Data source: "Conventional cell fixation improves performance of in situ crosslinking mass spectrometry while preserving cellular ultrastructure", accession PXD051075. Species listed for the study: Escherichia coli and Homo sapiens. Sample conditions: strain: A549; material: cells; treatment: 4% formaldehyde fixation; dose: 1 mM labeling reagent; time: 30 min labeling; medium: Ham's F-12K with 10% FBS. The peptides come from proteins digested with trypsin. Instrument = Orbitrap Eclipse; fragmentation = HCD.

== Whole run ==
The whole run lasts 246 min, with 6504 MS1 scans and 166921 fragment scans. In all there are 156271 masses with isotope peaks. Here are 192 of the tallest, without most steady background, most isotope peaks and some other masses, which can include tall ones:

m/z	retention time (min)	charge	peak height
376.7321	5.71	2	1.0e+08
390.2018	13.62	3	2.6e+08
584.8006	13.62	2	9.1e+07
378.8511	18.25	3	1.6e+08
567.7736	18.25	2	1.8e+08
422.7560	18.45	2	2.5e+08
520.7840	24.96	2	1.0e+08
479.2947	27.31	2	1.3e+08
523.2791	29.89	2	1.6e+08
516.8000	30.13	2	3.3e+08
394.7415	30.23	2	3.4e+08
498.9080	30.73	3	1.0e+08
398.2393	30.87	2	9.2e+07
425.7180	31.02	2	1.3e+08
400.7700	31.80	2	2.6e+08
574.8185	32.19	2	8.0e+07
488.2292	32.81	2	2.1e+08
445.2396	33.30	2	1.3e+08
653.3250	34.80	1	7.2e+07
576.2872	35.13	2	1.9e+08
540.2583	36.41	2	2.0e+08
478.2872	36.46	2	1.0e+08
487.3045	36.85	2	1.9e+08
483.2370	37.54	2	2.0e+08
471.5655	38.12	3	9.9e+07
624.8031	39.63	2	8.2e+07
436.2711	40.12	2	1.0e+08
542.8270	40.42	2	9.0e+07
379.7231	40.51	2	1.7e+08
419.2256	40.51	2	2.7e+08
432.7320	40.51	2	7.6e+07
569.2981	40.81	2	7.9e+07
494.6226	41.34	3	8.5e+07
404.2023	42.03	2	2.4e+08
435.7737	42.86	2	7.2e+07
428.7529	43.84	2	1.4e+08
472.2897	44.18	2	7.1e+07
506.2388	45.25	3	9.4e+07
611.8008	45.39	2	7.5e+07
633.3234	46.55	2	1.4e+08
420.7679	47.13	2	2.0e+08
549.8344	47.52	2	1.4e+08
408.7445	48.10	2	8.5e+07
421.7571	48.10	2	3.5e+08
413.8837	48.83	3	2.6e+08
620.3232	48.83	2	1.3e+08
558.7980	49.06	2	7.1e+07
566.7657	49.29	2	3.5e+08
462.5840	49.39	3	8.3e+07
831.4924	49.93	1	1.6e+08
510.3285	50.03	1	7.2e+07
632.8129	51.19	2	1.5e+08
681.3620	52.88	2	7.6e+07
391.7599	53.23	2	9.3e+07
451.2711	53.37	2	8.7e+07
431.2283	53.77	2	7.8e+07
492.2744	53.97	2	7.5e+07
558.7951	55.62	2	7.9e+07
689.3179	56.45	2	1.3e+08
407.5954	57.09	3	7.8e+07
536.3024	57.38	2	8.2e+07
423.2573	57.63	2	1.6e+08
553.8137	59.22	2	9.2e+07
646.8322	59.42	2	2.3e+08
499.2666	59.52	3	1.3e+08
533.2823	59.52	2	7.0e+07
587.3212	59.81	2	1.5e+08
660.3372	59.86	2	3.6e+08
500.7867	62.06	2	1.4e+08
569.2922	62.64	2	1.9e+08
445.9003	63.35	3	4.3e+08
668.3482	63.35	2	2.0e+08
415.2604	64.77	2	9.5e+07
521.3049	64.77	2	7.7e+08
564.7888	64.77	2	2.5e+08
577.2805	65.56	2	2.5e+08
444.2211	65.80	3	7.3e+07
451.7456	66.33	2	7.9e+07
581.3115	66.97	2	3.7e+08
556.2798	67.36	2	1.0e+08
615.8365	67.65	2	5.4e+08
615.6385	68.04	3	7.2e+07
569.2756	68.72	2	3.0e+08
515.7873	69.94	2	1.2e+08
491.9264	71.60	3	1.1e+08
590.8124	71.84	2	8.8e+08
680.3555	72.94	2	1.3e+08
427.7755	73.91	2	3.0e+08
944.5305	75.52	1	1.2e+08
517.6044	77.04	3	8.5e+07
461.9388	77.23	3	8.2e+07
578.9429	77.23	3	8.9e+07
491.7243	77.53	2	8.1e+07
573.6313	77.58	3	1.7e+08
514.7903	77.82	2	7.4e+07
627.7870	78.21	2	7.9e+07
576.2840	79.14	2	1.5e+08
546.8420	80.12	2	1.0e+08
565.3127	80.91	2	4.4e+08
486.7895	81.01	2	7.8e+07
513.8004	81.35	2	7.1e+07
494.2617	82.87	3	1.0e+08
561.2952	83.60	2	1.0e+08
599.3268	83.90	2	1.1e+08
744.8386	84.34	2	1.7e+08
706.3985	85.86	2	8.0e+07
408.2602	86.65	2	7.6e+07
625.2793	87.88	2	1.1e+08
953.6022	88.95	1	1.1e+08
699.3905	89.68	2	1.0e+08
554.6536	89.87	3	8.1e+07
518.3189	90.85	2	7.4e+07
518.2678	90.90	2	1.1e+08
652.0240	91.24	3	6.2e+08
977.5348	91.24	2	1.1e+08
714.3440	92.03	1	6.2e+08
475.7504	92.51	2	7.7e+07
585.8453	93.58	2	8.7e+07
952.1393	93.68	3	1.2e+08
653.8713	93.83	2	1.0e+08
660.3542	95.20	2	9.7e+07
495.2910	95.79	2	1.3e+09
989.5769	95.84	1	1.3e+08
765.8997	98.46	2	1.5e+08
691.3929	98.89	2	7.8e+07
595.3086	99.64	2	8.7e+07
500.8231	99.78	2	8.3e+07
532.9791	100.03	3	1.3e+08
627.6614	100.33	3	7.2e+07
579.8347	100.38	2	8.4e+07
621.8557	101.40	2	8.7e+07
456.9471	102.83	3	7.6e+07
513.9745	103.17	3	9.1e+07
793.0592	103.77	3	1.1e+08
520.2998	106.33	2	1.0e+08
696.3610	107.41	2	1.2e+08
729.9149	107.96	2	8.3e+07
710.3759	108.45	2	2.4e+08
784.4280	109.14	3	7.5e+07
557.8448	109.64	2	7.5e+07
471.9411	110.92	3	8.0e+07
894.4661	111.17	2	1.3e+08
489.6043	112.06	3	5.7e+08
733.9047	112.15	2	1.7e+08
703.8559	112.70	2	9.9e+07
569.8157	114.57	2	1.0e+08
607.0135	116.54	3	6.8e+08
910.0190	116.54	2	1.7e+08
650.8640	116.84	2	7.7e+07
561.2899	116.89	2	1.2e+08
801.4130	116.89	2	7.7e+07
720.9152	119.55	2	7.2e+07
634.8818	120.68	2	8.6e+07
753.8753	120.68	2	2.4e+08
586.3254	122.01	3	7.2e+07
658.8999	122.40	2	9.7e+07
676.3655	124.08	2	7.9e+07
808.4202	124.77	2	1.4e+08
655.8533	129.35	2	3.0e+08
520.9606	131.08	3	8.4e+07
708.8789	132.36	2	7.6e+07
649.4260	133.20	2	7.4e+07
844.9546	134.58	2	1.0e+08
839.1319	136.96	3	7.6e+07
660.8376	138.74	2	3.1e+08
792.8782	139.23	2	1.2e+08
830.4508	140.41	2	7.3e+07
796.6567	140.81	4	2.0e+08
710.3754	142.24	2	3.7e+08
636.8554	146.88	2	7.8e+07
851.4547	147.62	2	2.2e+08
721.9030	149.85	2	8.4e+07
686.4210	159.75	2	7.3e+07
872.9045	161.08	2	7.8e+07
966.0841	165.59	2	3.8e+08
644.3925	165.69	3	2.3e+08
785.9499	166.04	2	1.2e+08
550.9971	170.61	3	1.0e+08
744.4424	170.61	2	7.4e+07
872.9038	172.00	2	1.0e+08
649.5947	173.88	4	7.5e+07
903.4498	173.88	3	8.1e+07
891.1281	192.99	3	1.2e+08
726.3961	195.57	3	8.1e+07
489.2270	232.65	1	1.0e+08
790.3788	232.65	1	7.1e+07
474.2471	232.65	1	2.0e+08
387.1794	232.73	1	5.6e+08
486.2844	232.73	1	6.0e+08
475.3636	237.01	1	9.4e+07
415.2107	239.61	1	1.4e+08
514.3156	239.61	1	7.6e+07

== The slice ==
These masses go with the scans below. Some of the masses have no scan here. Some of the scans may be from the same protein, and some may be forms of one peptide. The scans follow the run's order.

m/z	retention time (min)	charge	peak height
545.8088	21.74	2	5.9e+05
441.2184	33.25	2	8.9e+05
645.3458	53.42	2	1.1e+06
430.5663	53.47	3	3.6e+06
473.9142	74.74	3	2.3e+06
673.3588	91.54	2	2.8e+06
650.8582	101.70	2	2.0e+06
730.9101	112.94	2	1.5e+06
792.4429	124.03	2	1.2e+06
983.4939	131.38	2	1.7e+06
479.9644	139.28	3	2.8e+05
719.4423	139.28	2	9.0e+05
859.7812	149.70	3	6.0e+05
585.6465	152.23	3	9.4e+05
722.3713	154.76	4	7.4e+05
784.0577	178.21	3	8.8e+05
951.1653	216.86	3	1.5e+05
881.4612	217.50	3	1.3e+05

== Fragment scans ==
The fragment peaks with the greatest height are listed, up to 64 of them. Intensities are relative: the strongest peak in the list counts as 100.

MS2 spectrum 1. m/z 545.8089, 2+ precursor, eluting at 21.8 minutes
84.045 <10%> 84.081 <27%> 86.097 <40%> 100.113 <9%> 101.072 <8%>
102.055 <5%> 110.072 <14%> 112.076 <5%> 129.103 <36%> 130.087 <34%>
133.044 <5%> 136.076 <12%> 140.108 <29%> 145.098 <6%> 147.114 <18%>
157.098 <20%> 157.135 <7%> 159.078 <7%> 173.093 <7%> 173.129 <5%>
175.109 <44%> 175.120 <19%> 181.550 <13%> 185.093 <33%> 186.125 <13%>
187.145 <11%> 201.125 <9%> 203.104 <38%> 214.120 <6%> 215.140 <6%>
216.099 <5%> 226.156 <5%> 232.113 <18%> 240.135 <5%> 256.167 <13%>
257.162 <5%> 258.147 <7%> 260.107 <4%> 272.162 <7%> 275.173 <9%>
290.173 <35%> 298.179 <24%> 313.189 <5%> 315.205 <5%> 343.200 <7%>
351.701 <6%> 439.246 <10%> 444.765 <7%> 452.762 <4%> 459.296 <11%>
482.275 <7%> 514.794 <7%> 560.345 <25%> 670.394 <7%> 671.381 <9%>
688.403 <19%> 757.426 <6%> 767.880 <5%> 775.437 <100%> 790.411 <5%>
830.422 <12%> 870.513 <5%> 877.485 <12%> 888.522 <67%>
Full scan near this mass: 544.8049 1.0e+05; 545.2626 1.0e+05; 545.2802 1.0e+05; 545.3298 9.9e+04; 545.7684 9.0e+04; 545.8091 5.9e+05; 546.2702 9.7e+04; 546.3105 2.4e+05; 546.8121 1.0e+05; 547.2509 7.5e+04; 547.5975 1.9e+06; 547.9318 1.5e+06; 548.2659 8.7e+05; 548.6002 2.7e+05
ID: TTLSQTK[+56.0262]QK
Confidence: 90%
Not ruled out: none
Matched peaks: 147.114 -> y(1), 275.173 -> y(2), 459.296 -> y(3), 560.345 -> y(4), 688.403 -> y(5), 775.437 -> y(6), 888.522 -> y(7), 444.765 -> y(7)²⁺, 203.104 -> b(2), 129.103 -> y(1)-H2O, 130.087 -> y(1)-NH3, 257.162 -> y(2)-H2O, 258.147 -> y(2)-NH3, 272.162 -> y(4)-NH3²⁺, 670.394 -> y(5)-H2O, 671.381 -> y(5)-NH3, 757.426 -> y(6)-H2O, 870.513 -> y(7)-H2O, 185.093 -> b(2)-H2O, 298.179 -> b(3)-H2O, 175.109 -> a(2), 173.129 -> internal LS-CO, 187.145 -> internal TL-CO, 201.125 -> internal LS, 215.140 -> internal TL, 216.099 -> internal SQ, 313.189 -> internal K[+56.0262]Q, 84.045 -> imm(Q-NH3), 84.081 -> imm(K-NH3), 86.097 -> imm(L/I), 101.072 -> imm(Q)

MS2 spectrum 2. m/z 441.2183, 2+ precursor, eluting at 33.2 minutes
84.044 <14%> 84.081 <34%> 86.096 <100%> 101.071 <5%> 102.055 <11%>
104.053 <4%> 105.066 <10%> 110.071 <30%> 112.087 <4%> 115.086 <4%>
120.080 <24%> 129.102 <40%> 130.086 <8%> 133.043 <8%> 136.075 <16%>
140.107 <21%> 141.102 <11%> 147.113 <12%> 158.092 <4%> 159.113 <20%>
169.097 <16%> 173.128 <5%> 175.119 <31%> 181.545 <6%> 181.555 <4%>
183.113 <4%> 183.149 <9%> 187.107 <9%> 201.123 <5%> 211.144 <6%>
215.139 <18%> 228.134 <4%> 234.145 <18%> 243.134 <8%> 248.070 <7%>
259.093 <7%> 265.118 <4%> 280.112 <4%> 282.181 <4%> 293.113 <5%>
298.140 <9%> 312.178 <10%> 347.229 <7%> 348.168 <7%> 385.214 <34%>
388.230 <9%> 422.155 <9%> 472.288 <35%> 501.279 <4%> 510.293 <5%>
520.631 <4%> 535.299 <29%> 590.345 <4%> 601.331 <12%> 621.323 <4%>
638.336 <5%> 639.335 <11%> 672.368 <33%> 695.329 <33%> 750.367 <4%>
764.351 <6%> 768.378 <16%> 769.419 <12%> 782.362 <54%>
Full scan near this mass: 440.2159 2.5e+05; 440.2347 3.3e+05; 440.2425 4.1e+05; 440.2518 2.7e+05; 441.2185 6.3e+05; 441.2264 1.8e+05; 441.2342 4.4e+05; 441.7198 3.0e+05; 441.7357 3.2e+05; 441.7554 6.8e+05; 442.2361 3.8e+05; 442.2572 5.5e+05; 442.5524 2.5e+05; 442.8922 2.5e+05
ID: VSC[+57.0215]FNVR
Confidence: 95%
Not ruled out: none
Matched peaks: 175.119 -> y(1), 388.230 -> y(3), 535.299 -> y(4), 695.329 -> y(5), 348.168 -> y(5)²⁺, 782.362 -> y(6), 187.107 -> b(2), 158.092 -> y(1)-NH3, 764.351 -> y(6)-H2O, 169.097 -> b(2)-H2O, 159.113 -> a(2), 112.087 -> imm(R-NH3), 120.080 -> imm(F), 133.043 -> imm(C(cam))

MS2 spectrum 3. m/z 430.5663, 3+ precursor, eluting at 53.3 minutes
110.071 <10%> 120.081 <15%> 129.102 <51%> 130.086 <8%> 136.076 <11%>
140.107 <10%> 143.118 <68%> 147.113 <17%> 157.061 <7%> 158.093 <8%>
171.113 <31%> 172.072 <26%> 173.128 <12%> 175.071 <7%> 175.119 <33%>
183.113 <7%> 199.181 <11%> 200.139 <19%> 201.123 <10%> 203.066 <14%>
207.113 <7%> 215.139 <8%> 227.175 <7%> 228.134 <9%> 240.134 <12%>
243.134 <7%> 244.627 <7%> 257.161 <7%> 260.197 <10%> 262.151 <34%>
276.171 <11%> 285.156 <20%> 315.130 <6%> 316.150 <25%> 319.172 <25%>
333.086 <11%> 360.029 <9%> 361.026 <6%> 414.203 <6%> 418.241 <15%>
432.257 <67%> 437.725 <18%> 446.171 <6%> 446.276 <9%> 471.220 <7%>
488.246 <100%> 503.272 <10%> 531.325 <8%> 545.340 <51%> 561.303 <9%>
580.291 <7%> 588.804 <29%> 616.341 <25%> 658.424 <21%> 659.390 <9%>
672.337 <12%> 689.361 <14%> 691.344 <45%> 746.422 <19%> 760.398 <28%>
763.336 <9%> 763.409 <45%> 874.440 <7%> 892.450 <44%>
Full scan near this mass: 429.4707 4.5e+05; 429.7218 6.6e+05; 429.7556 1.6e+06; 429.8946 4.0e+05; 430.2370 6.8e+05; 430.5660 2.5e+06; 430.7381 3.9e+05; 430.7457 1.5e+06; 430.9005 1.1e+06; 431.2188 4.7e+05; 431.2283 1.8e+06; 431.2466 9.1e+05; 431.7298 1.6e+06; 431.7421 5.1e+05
ID: LGNIEFKPESR
Confidence: 99%
Not ruled out: none
Matched peaks: 175.119 -> y(1), 262.151 -> y(2), 488.246 -> y(4), 244.627 -> y(4)²⁺, 616.341 -> y(5), 763.409 -> y(6), 892.450 -> y(7), 503.272 -> y(8)²⁺, 588.804 -> y(10)²⁺, 171.113 -> b(2), 285.156 -> b(3), 158.093 -> y(1)-NH3, 471.220 -> y(4)-NH3, 874.440 -> y(7)-H2O, 437.725 -> y(7)-H2O²⁺, 580.291 -> y(10)-NH3²⁺, 143.118 -> a(2), 257.161 -> a(3), 172.072 -> internal GN, 200.139 -> internal NI-CO, 215.139 -> internal IE-CO, 228.134 -> internal NI, 243.134 -> internal IE, 276.171 -> internal FK, 120.081 -> imm(F)

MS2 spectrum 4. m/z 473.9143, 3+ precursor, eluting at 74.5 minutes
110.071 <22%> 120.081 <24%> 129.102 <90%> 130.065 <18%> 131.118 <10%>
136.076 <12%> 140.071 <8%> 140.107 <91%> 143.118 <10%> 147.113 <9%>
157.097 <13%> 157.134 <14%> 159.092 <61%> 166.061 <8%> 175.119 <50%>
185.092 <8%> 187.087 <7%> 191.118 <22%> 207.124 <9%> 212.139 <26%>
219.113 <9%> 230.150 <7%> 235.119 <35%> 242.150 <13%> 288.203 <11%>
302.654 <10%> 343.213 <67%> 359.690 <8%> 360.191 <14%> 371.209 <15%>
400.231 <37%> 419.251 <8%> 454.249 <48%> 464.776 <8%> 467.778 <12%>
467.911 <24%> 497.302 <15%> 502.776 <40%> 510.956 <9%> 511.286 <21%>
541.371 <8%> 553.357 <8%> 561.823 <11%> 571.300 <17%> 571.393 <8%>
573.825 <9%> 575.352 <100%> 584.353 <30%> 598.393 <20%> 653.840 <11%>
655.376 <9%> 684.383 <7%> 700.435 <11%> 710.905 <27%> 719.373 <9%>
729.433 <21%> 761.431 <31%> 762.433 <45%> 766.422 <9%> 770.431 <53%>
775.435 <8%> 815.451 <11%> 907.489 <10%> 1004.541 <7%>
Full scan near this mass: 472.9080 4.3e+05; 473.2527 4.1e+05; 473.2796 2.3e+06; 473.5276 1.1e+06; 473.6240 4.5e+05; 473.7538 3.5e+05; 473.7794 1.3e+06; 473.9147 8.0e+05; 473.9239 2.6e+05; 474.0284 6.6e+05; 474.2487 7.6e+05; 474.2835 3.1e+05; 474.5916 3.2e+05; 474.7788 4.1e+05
ID: QTWPHWK[+56.0262]GPAR
Confidence: 90%
Not ruled out: none
Matched peaks: 175.119 -> y(1), 343.213 -> y(3), 400.231 -> y(4), 584.353 -> y(5), 770.431 -> y(6), 907.489 -> y(7), 454.249 -> y(7)²⁺, 1004.541 -> y(8), 502.776 -> y(8)²⁺, 467.911 -> p-H2O³⁺, 110.071 -> imm(H), 159.092 -> imm(W)

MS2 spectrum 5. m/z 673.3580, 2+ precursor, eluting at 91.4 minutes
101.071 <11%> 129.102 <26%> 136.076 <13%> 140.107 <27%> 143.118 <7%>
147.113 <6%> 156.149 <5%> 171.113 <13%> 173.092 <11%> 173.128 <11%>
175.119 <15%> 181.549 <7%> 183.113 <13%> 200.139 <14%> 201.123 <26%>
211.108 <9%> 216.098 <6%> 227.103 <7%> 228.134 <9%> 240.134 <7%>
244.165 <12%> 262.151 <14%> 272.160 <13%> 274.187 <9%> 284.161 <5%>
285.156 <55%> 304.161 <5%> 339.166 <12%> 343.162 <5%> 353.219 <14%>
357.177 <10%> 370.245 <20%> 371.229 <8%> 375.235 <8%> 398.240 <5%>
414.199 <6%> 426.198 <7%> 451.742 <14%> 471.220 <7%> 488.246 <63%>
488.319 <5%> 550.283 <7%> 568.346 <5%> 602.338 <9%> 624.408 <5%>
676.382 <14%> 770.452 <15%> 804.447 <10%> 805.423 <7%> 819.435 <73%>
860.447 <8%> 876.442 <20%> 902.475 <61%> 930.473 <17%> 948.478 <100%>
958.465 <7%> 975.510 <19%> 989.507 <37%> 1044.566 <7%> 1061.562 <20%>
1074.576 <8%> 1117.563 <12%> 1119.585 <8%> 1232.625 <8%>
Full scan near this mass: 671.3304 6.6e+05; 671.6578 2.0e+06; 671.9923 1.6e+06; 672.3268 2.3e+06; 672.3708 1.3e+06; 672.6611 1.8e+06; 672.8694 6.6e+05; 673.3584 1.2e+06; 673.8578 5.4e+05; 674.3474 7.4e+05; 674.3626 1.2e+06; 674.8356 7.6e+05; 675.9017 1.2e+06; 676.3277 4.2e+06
Compared with scan 3, the neutral mass is about 56.02 Da heavier. Shared peaks include that scan's b(2), b(3), y(1), y(2) and y(4). Shifted by that mass: scan 3's y(6) to 819.435, y(7) to 948.478.
ID: LGNIEFK[+56.0262]PESR
Confidence: 90%
Not ruled out: none
Matched peaks: 175.119 -> y(1), 262.151 -> y(2), 488.246 -> y(4), 819.435 -> y(6), 948.478 -> y(7), 1061.562 -> y(8), 1232.625 -> y(10), 171.113 -> b(2), 285.156 -> b(3), 398.240 -> b(4), 471.220 -> y(4)-NH3, 930.473 -> y(7)-H2O, 143.118 -> a(2), 370.245 -> a(4), 339.166 -> internal NIE-H2O, 357.177 -> internal NIE, 414.199 -> internal GNIE

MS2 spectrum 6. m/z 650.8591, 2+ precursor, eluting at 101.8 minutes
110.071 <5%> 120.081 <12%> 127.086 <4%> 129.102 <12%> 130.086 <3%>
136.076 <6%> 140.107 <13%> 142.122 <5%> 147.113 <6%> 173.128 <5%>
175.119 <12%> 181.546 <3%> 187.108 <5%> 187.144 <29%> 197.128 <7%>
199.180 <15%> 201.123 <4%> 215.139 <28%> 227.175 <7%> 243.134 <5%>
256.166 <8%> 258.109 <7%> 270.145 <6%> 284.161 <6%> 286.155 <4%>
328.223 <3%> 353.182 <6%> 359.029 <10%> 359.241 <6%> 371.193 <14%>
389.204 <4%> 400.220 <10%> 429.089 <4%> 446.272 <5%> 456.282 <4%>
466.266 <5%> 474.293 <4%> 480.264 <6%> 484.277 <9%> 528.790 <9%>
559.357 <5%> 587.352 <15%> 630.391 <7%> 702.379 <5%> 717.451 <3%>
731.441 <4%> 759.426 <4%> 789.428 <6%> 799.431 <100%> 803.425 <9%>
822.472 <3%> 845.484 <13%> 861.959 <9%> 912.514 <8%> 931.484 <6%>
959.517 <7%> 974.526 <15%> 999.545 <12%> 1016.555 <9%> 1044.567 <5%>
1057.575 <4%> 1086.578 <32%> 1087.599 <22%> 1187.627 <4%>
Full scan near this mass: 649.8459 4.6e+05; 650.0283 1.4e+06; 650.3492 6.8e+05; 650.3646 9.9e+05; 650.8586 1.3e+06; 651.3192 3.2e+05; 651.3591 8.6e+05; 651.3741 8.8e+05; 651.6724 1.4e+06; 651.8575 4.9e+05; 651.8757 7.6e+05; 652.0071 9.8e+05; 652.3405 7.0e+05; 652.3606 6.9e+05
ID: LTSSLPDVEALR
Confidence: 99%
Not ruled out: none
Matched peaks: 175.119 -> y(1), 359.241 -> y(3), 587.352 -> y(5), 702.379 -> y(6), 799.431 -> y(7), 400.220 -> y(7)²⁺, 912.514 -> y(8), 999.545 -> y(9), 1086.578 -> y(10), 1187.627 -> y(11), 215.139 -> b(2), 389.204 -> b(4), 197.128 -> b(2)-H2O, 284.161 -> b(3)-H2O, 371.193 -> b(4)-H2O, 484.277 -> b(5)-H2O, 187.144 -> a(2), 173.128 -> internal SL-CO, 201.123 -> internal SL
Probably co-isolated: TLLENTAITIGR, 2+, precursor 651.37. Ions: 328.223 -> b(3), 446.272 -> y(4), 559.357 -> y(5), 630.391 -> y(6), 731.441 -> y(7), 845.484 -> y(8), 974.526 -> y(9)

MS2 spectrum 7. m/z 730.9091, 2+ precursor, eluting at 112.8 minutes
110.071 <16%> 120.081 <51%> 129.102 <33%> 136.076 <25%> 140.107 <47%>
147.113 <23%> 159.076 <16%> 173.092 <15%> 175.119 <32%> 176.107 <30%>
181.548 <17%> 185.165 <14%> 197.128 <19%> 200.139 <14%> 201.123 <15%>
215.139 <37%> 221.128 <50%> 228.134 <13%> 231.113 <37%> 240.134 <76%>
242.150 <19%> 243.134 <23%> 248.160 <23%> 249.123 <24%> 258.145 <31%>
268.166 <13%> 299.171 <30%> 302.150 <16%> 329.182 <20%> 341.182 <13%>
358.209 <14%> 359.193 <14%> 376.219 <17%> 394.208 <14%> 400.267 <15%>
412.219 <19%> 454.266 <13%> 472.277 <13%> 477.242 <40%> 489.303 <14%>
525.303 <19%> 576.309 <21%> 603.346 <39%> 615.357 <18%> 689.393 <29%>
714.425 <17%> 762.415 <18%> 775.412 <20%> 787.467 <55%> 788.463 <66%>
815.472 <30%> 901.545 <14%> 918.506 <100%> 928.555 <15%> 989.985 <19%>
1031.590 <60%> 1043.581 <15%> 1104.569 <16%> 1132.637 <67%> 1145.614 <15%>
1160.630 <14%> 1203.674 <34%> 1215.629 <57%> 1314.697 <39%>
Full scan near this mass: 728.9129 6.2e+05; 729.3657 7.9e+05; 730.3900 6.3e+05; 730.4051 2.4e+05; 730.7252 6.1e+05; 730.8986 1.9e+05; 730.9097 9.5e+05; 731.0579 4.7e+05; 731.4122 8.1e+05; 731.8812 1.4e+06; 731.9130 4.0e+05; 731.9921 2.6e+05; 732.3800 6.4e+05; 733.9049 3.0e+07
ID: ASVATLMK[+56.0262]NLQTK
Confidence: 90%
Not ruled out: none
Matched peaks: 147.113 -> y(1), 248.160 -> y(2), 376.219 -> y(3), 489.303 -> y(4), 603.346 -> y(5), 787.467 -> y(6), 918.506 -> y(7), 1031.590 -> y(8), 1132.637 -> y(9), 1203.674 -> y(10), 159.076 -> b(2), 258.145 -> b(3), 329.182 -> b(4), 1314.697 -> b(12), 129.102 -> y(1)-H2O, 358.209 -> y(3)-H2O, 359.193 -> y(3)-NH3, 472.277 -> y(4)-NH3, 240.134 -> b(3)-H2O, 412.219 -> b(5)-H2O, 525.303 -> b(6)-H2O

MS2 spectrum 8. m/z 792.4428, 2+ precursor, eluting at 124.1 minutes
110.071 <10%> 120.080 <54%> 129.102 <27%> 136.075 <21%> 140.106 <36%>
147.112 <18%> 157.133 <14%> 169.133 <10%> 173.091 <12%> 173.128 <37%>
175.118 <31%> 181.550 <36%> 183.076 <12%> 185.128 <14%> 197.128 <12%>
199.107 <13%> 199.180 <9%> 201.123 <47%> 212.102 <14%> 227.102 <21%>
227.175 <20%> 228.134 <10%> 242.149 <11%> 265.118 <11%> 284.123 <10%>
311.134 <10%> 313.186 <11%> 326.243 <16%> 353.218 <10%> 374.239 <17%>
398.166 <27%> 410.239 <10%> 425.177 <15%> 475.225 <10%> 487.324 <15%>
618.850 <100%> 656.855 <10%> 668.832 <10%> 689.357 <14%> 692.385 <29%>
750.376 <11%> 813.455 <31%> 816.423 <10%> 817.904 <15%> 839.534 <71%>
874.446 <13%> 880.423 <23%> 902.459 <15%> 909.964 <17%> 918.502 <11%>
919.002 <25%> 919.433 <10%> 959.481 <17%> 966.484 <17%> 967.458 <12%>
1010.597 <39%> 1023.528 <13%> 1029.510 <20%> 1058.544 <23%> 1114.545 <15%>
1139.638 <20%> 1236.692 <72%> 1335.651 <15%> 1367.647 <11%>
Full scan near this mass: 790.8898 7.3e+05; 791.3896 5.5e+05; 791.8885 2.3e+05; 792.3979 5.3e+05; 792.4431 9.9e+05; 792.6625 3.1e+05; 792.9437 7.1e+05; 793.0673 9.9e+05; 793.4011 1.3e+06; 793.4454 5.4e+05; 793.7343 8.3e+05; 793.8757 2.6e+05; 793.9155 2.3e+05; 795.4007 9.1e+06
ID: SLFPEGNPAK[+56.0262]INLK
Confidence: 90%
Not ruled out: none
Matched peaks: 147.112 -> y(1), 374.239 -> y(3), 487.324 -> y(4), 839.534 -> y(7), 1010.597 -> y(9), 1139.638 -> y(10), 1236.692 -> y(11), 618.850 -> y(11)²⁺, 692.385 -> y(12)²⁺, 201.123 -> b(2), 129.102 -> y(1)-H2O, 173.128 -> a(2), 284.123 -> internal PEG, 353.218 -> internal PAK[+56.0262], 398.166 -> internal PEGN, 120.080 -> imm(F)

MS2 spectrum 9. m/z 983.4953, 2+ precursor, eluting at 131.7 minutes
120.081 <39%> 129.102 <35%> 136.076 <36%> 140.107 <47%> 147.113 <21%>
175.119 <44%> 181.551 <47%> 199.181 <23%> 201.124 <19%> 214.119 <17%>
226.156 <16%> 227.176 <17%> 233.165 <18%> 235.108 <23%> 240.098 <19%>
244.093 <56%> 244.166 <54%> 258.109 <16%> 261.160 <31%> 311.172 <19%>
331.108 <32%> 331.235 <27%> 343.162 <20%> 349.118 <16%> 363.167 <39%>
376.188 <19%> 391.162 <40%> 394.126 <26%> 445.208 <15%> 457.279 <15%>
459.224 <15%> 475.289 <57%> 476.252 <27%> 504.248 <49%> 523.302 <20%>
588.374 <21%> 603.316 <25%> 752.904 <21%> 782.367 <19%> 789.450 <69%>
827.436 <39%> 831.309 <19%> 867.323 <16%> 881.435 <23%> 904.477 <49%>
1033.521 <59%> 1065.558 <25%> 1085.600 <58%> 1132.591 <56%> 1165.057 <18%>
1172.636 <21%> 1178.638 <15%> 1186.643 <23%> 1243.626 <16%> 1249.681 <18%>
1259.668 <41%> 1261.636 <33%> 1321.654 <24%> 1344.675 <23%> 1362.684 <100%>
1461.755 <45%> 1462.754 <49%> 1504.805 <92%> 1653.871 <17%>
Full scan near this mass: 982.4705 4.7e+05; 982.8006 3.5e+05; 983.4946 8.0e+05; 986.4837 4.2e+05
ID: TC[+57.0215]SLPGTALK[+56.0262]VSC[+57.0215]FNVR
Confidence: 90%
Not ruled out: none
Matched peaks: 175.119 -> y(1), 782.367 -> y(6), 881.435 -> y(7), 1065.558 -> y(8), 1178.638 -> y(9), 1249.681 -> y(10), 1504.805 -> y(13), 752.904 -> y(13)²⁺, 349.118 -> b(3), 331.108 -> b(3)-H2O, 120.081 -> imm(F)

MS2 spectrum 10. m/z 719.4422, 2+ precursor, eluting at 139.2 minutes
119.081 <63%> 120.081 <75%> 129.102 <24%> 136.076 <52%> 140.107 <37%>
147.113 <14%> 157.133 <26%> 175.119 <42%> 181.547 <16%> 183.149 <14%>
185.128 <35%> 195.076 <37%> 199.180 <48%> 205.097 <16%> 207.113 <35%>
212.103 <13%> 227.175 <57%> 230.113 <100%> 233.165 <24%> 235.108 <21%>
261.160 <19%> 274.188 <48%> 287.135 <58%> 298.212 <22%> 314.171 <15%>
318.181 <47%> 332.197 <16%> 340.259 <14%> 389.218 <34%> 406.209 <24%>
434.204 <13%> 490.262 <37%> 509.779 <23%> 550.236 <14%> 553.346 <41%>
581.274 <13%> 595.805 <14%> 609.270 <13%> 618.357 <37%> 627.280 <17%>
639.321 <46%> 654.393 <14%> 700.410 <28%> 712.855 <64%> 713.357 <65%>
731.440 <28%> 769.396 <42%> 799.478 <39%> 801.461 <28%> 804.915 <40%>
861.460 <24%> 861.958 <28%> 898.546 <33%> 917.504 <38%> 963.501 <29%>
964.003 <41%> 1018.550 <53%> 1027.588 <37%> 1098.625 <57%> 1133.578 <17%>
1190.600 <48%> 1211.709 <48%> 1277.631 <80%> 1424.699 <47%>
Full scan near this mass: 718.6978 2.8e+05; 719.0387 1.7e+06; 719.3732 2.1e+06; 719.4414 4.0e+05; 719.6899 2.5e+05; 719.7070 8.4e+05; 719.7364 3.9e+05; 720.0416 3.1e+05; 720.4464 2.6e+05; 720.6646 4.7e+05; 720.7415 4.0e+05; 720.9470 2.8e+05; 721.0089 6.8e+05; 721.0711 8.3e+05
ID: IIIAEVVNK[+56.0262]INR
Confidence: 90%
Not ruled out: none
Matched peaks: 175.119 -> y(1), 700.410 -> y(5), 799.478 -> y(6), 898.546 -> y(7), 1027.588 -> y(8), 1098.625 -> y(9), 1211.709 -> y(10), 227.175 -> b(2), 340.259 -> b(3), 654.393 -> y(11)-NH3²⁺, 199.180 -> a(2)

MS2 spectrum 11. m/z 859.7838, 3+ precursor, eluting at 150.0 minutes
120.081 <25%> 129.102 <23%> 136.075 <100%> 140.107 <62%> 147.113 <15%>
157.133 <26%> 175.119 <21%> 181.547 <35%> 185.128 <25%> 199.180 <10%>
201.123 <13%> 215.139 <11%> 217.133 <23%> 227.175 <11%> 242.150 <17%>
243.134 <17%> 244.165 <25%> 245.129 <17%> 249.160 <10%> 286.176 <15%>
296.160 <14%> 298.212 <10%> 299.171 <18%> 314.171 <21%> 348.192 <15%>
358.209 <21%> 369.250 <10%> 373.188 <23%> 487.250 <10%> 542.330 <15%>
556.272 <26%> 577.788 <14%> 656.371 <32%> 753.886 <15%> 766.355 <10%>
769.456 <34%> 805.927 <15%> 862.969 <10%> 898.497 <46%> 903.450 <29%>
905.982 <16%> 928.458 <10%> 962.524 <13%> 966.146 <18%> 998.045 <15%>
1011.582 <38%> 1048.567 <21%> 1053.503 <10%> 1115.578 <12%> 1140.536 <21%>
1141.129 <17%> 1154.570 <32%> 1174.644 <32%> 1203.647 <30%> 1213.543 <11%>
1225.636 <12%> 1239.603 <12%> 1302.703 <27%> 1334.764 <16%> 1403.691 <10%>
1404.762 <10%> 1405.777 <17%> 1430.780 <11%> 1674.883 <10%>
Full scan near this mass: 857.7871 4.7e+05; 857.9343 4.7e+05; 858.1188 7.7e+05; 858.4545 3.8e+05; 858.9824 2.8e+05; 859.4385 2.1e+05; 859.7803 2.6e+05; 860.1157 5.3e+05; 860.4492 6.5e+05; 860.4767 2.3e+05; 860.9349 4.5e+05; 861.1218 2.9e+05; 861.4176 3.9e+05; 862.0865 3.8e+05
ID: ALYPSSVGQPFQGAYLEINK[+56.0262]NPK
Confidence: 90%
Not ruled out: none
Matched peaks: 147.113 -> y(1), 244.165 -> y(2), 358.209 -> y(3), 542.330 -> y(4), 656.371 -> y(5), 769.456 -> y(6), 898.497 -> y(7), 1011.582 -> y(8), 1174.644 -> y(9), 1302.703 -> y(11), 1674.883 -> y(14), 1115.578 -> y(20)²⁺, 185.128 -> b(2), 348.192 -> b(3), 903.450 -> b(9), 1403.691 -> b(14), 129.102 -> y(1)-H2O, 157.133 -> a(2), 215.139 -> internal LE-CO, 217.133 -> internal PF-CO, 243.134 -> internal LE, 245.129 -> internal PF, 299.171 -> internal NK[+56.0262], 373.188 -> internal QPF, 556.272 -> internal PSSVGQ, 120.081 -> imm(F), 136.075 -> imm(Y)

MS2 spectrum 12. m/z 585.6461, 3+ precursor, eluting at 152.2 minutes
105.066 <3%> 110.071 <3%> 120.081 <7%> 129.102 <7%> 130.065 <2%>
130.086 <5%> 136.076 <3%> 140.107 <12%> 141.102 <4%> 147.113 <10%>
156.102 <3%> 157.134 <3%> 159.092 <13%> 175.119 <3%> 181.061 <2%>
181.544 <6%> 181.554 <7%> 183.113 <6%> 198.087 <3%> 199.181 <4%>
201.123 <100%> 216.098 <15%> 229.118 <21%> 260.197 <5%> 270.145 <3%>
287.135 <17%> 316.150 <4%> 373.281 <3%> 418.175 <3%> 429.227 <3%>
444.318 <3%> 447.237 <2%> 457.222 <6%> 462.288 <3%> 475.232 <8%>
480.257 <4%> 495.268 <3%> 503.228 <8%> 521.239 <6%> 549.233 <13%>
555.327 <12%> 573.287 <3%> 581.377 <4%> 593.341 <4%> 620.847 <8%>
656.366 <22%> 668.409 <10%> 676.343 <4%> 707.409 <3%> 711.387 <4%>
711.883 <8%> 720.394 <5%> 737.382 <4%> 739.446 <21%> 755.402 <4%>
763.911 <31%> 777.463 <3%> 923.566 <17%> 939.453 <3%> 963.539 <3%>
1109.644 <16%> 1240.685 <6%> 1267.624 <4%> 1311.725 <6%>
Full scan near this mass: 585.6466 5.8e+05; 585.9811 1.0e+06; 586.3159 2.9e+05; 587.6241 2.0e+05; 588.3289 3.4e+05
ID: DLSQAMWK[+56.0262]ASHALIK
Confidence: 90%
Not ruled out: none
Matched peaks: 147.113 -> y(1), 260.197 -> y(2), 373.281 -> y(3), 444.318 -> y(4), 581.377 -> y(5), 668.409 -> y(6), 739.446 -> y(7), 923.566 -> y(8), 462.288 -> y(8)²⁺, 1109.644 -> y(9), 555.327 -> y(9)²⁺, 1240.685 -> y(10), 620.847 -> y(10)²⁺, 1311.725 -> y(11), 656.366 -> y(11)²⁺, 720.394 -> y(12)²⁺, 763.911 -> y(13)²⁺, 229.118 -> b(2), 316.150 -> b(3), 129.102 -> y(1)-H2O, 130.086 -> y(1)-NH3, 711.387 -> y(12)-H2O²⁺, 711.883 -> y(12)-NH3²⁺, 755.402 -> y(13)-NH3²⁺, 201.123 -> a(2), 198.087 -> internal SQ-H2O, 216.098 -> internal SQ, 287.135 -> internal SQA, 418.175 -> internal SQAM, 480.257 -> internal K[+56.0262]ASH, 573.287 -> internal AMWK[+56.0262], 110.071 -> imm(H), 159.092 -> imm(W)

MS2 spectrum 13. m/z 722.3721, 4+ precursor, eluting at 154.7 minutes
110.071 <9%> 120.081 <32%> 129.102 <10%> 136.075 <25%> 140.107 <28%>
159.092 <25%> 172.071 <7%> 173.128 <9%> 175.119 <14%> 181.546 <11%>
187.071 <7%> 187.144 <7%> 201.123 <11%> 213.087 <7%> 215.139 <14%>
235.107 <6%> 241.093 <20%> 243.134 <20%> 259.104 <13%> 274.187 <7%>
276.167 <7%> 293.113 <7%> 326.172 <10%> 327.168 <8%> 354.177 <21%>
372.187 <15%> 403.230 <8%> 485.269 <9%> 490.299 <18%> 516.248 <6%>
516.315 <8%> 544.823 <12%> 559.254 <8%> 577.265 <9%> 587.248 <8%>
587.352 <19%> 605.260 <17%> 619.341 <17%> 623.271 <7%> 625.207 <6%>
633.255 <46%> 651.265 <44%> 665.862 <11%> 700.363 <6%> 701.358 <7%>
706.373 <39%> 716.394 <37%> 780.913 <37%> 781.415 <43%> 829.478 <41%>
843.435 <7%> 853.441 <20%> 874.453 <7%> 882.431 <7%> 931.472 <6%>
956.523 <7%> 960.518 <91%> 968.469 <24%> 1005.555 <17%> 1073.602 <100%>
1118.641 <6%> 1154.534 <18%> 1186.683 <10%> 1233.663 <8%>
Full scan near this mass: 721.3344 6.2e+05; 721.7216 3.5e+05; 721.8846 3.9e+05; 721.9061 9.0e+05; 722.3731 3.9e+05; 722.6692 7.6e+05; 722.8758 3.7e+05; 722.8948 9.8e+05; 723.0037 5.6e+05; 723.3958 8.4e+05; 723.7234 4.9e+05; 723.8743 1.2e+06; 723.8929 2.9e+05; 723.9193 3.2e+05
ID: MPSLSPIDK[+56.0262]NWPSRPYLFLDSTHK as its M+1 isotope
Confidence: 40%
Not ruled out: none
Matched peaks: 700.363 -> y(6), 960.518 -> y(8), 780.913 -> y(13)²⁺, 516.248 -> b(5), 129.102 -> y(1)-H2O, 326.172 -> internal PID, 110.071 -> imm(H), 120.081 -> imm(F), 136.075 -> imm(Y), 159.092 -> imm(W), 781.415 -> y(13)²⁺+i

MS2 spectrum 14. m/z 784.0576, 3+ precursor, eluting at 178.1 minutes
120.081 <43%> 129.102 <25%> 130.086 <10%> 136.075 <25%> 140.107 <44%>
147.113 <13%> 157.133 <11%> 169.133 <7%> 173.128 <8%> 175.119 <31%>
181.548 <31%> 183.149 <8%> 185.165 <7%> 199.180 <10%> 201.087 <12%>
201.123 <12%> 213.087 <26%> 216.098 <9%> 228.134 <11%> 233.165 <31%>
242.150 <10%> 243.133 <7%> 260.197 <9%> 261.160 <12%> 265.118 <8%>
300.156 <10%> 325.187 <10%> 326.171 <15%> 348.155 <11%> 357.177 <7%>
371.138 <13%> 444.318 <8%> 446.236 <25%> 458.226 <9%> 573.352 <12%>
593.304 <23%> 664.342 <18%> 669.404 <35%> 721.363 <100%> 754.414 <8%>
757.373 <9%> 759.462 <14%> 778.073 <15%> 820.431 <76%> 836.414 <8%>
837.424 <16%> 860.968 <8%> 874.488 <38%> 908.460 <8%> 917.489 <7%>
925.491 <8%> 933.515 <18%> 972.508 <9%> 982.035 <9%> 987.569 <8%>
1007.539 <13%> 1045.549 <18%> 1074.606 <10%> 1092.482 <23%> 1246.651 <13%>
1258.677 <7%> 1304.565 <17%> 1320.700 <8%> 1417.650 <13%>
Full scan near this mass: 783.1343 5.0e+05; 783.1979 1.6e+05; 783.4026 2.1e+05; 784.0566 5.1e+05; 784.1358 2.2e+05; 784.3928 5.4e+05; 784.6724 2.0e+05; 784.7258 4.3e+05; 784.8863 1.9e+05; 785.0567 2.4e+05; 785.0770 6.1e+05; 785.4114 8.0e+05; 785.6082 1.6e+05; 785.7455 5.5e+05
ID: GATDIDK[+57.0215]NGYPDLIVGAFGVDR
Confidence: 50%
Not ruled out: GATDID[+57.0215]KNGYPDLIVGAFGVDR (confidence 20%)
Matched peaks (top candidate): 175.119 -> y(1), 446.236 -> y(4), 593.304 -> y(5), 664.342 -> y(6), 721.363 -> y(7), 820.431 -> y(8), 933.515 -> y(9), 1258.677 -> y(12), 458.226 -> b(5), 1304.565 -> b(12), 1417.650 -> b(13), 228.134 -> internal VGA, 326.171 -> internal PDL, 120.081 -> imm(F), 136.075 -> imm(Y)

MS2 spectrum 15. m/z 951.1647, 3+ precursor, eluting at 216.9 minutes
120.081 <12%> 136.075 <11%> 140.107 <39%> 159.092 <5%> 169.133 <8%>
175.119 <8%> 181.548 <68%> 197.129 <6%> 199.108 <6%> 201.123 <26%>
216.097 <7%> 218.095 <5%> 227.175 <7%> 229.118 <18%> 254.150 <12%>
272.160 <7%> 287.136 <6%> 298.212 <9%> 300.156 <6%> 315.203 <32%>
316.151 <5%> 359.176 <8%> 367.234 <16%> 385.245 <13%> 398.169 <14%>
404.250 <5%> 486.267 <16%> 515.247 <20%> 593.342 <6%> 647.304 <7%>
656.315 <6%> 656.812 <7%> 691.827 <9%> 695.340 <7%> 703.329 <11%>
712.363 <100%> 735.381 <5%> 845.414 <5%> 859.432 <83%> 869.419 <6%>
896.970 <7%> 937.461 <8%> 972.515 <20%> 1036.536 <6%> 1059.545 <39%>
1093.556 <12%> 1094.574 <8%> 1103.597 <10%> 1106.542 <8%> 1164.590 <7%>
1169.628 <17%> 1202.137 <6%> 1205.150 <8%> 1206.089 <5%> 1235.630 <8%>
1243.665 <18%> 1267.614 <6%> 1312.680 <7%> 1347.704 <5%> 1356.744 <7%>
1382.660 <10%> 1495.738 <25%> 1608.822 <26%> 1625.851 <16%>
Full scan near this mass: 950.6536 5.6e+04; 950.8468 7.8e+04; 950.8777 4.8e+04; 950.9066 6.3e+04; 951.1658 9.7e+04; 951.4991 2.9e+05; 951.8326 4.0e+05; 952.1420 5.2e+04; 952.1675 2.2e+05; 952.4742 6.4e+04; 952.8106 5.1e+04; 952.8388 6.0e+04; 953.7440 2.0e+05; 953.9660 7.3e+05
Relative to scan 12, the neutral mass is about 1096.56 Da heavier. Shared peaks include scan 12's b(2) and b(3). Shifted by that mass, divided by the ion's charge: that scan's y(1) to 1243.665 (y(11) here), y(2) to 1356.744 (y(12) here), y(9)²⁺ to 1103.597 (y(19)²⁺ here).
ID: DLSQAMWK[+56.0262]ASHALIK[+56.0262]SLFPEGNPAK
Confidence: 85%
Not ruled out: none
Matched peaks: 315.203 -> y(3), 486.267 -> y(5), 712.363 -> y(7), 859.432 -> y(8), 972.515 -> y(9), 1059.545 -> y(10), 1243.665 -> y(11), 1356.744 -> y(12), 1103.597 -> y(19)²⁺, 229.118 -> b(2), 316.151 -> b(3), 515.247 -> b(5), 656.315 -> b(11)²⁺, 1382.660 -> b(12), 691.827 -> b(12)²⁺, 1495.738 -> b(13), 1608.822 -> b(14), 896.970 -> b(15)²⁺, 695.340 -> y(7)-NH3, 647.304 -> b(11)-H2O²⁺, 201.123 -> a(2), 216.097 -> internal SQ, 227.175 -> internal LI, 254.150 -> internal K[+56.0262]S-H2O, 272.160 -> internal K[+56.0262]S, 287.136 -> internal SQA, 298.212 -> internal IK[+56.0262], 367.234 -> internal IK[+56.0262]S-H2O, 385.245 -> internal IK[+56.0262]S, 398.169 -> internal PEGN, 120.081 -> imm(F), 159.092 -> imm(W), 656.812 -> b(11)²⁺+i

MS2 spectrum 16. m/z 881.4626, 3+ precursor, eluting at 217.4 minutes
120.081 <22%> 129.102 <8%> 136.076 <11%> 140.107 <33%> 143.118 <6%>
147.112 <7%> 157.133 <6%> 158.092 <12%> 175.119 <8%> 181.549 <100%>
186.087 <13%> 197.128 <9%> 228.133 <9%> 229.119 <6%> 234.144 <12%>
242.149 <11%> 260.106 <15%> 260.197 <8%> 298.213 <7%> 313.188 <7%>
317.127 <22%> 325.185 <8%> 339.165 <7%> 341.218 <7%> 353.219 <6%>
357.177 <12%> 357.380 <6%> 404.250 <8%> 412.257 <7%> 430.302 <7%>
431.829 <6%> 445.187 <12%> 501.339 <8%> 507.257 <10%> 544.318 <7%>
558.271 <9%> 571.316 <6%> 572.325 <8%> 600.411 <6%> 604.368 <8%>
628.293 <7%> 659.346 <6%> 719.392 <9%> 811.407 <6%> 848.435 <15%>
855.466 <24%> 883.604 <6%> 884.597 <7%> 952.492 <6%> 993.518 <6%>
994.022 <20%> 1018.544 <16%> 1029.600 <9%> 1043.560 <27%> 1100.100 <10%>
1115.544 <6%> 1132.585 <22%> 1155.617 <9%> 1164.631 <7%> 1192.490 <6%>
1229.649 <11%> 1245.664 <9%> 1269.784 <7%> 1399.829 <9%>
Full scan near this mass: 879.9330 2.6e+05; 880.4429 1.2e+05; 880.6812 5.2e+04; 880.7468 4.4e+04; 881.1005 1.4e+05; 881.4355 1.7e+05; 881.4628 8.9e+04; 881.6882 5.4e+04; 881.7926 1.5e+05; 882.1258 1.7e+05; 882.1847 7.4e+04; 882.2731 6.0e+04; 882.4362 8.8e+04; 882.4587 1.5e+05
ID: NAMQIVGFMDHEAESVLAVVAAVLK
Confidence: 99%
Not ruled out: none
Matched peaks: 147.112 -> y(1), 260.197 -> y(2), 430.302 -> y(4), 501.339 -> y(5), 600.411 -> y(6), 883.604 -> y(9), 1269.784 -> y(13), 993.518 -> y(19)²⁺, 186.087 -> b(2), 317.127 -> b(3), 445.187 -> b(4), 558.271 -> b(5), 129.102 -> y(1)-H2O, 158.092 -> a(2), 120.081 -> imm(F)

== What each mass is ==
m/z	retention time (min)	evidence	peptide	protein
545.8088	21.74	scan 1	TTLSQTK[+56.0262]QK	MYO1B
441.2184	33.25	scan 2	VSC[+57.0215]FNVR	ITGAV
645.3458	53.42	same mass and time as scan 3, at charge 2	LGNIEFKPESR	MYO1B
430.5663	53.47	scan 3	LGNIEFKPESR	MYO1B
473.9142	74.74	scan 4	QTWPHWK[+56.0262]GPAR	MYO1B
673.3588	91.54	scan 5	LGNIEFK[+56.0262]PESR	MYO1B
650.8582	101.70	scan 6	LTSSLPDVEALR	HERC4
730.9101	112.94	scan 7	ASVATLMK[+56.0262]NLQTK	MYO1B
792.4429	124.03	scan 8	SLFPEGNPAK[+56.0262]INLK	MYO1B
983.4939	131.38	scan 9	TC[+57.0215]SLPGTALK[+56.0262]VSC[+57.0215]FNVR	ITGAV
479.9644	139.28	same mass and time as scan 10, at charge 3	IIIAEVVNK[+56.0262]INR	MYO1B
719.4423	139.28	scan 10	IIIAEVVNK[+56.0262]INR	MYO1B
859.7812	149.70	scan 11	ALYPSSVGQPFQGAYLEINK[+56.0262]NPK	MYO1B
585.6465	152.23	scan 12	DLSQAMWK[+56.0262]ASHALIK	MYO1B
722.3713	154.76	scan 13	MPSLSPIDK[+56.0262]NWPSRPYLFLDSTHK as its M+1 isotope (only a guess)	MYO1B, if the peptide is right
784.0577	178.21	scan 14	GATDIDK[+57.0215]NGYPDLIVGAFGVDR (only a guess)	ITGAV, if the peptide is right
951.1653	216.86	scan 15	DLSQAMWK[+56.0262]ASHALIK[+56.0262]SLFPEGNPAK	MYO1B
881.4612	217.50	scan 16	NAMQIVGFMDHEAESVLAVVAAVLK	MYO1B

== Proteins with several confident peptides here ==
- Scans 1, 3, 4, 5, 7, 8, 10, 11, 12, 15 and 16: 10 peptides of Unconventional myosin-Ib (MYO1B, O43795). These scans cover residues 256-291, 537-565, 576-588, 651-661, 953-975, 987-998 and 1080-1088 of its 1136 residues. Scan 13 may belong here too.
- Scans 2 and 9: 2 peptides of Integrin alpha-V (ITGAV, P06756). These scans cover residues 490-506 of its 1048 residues. Scan 14 may belong here too.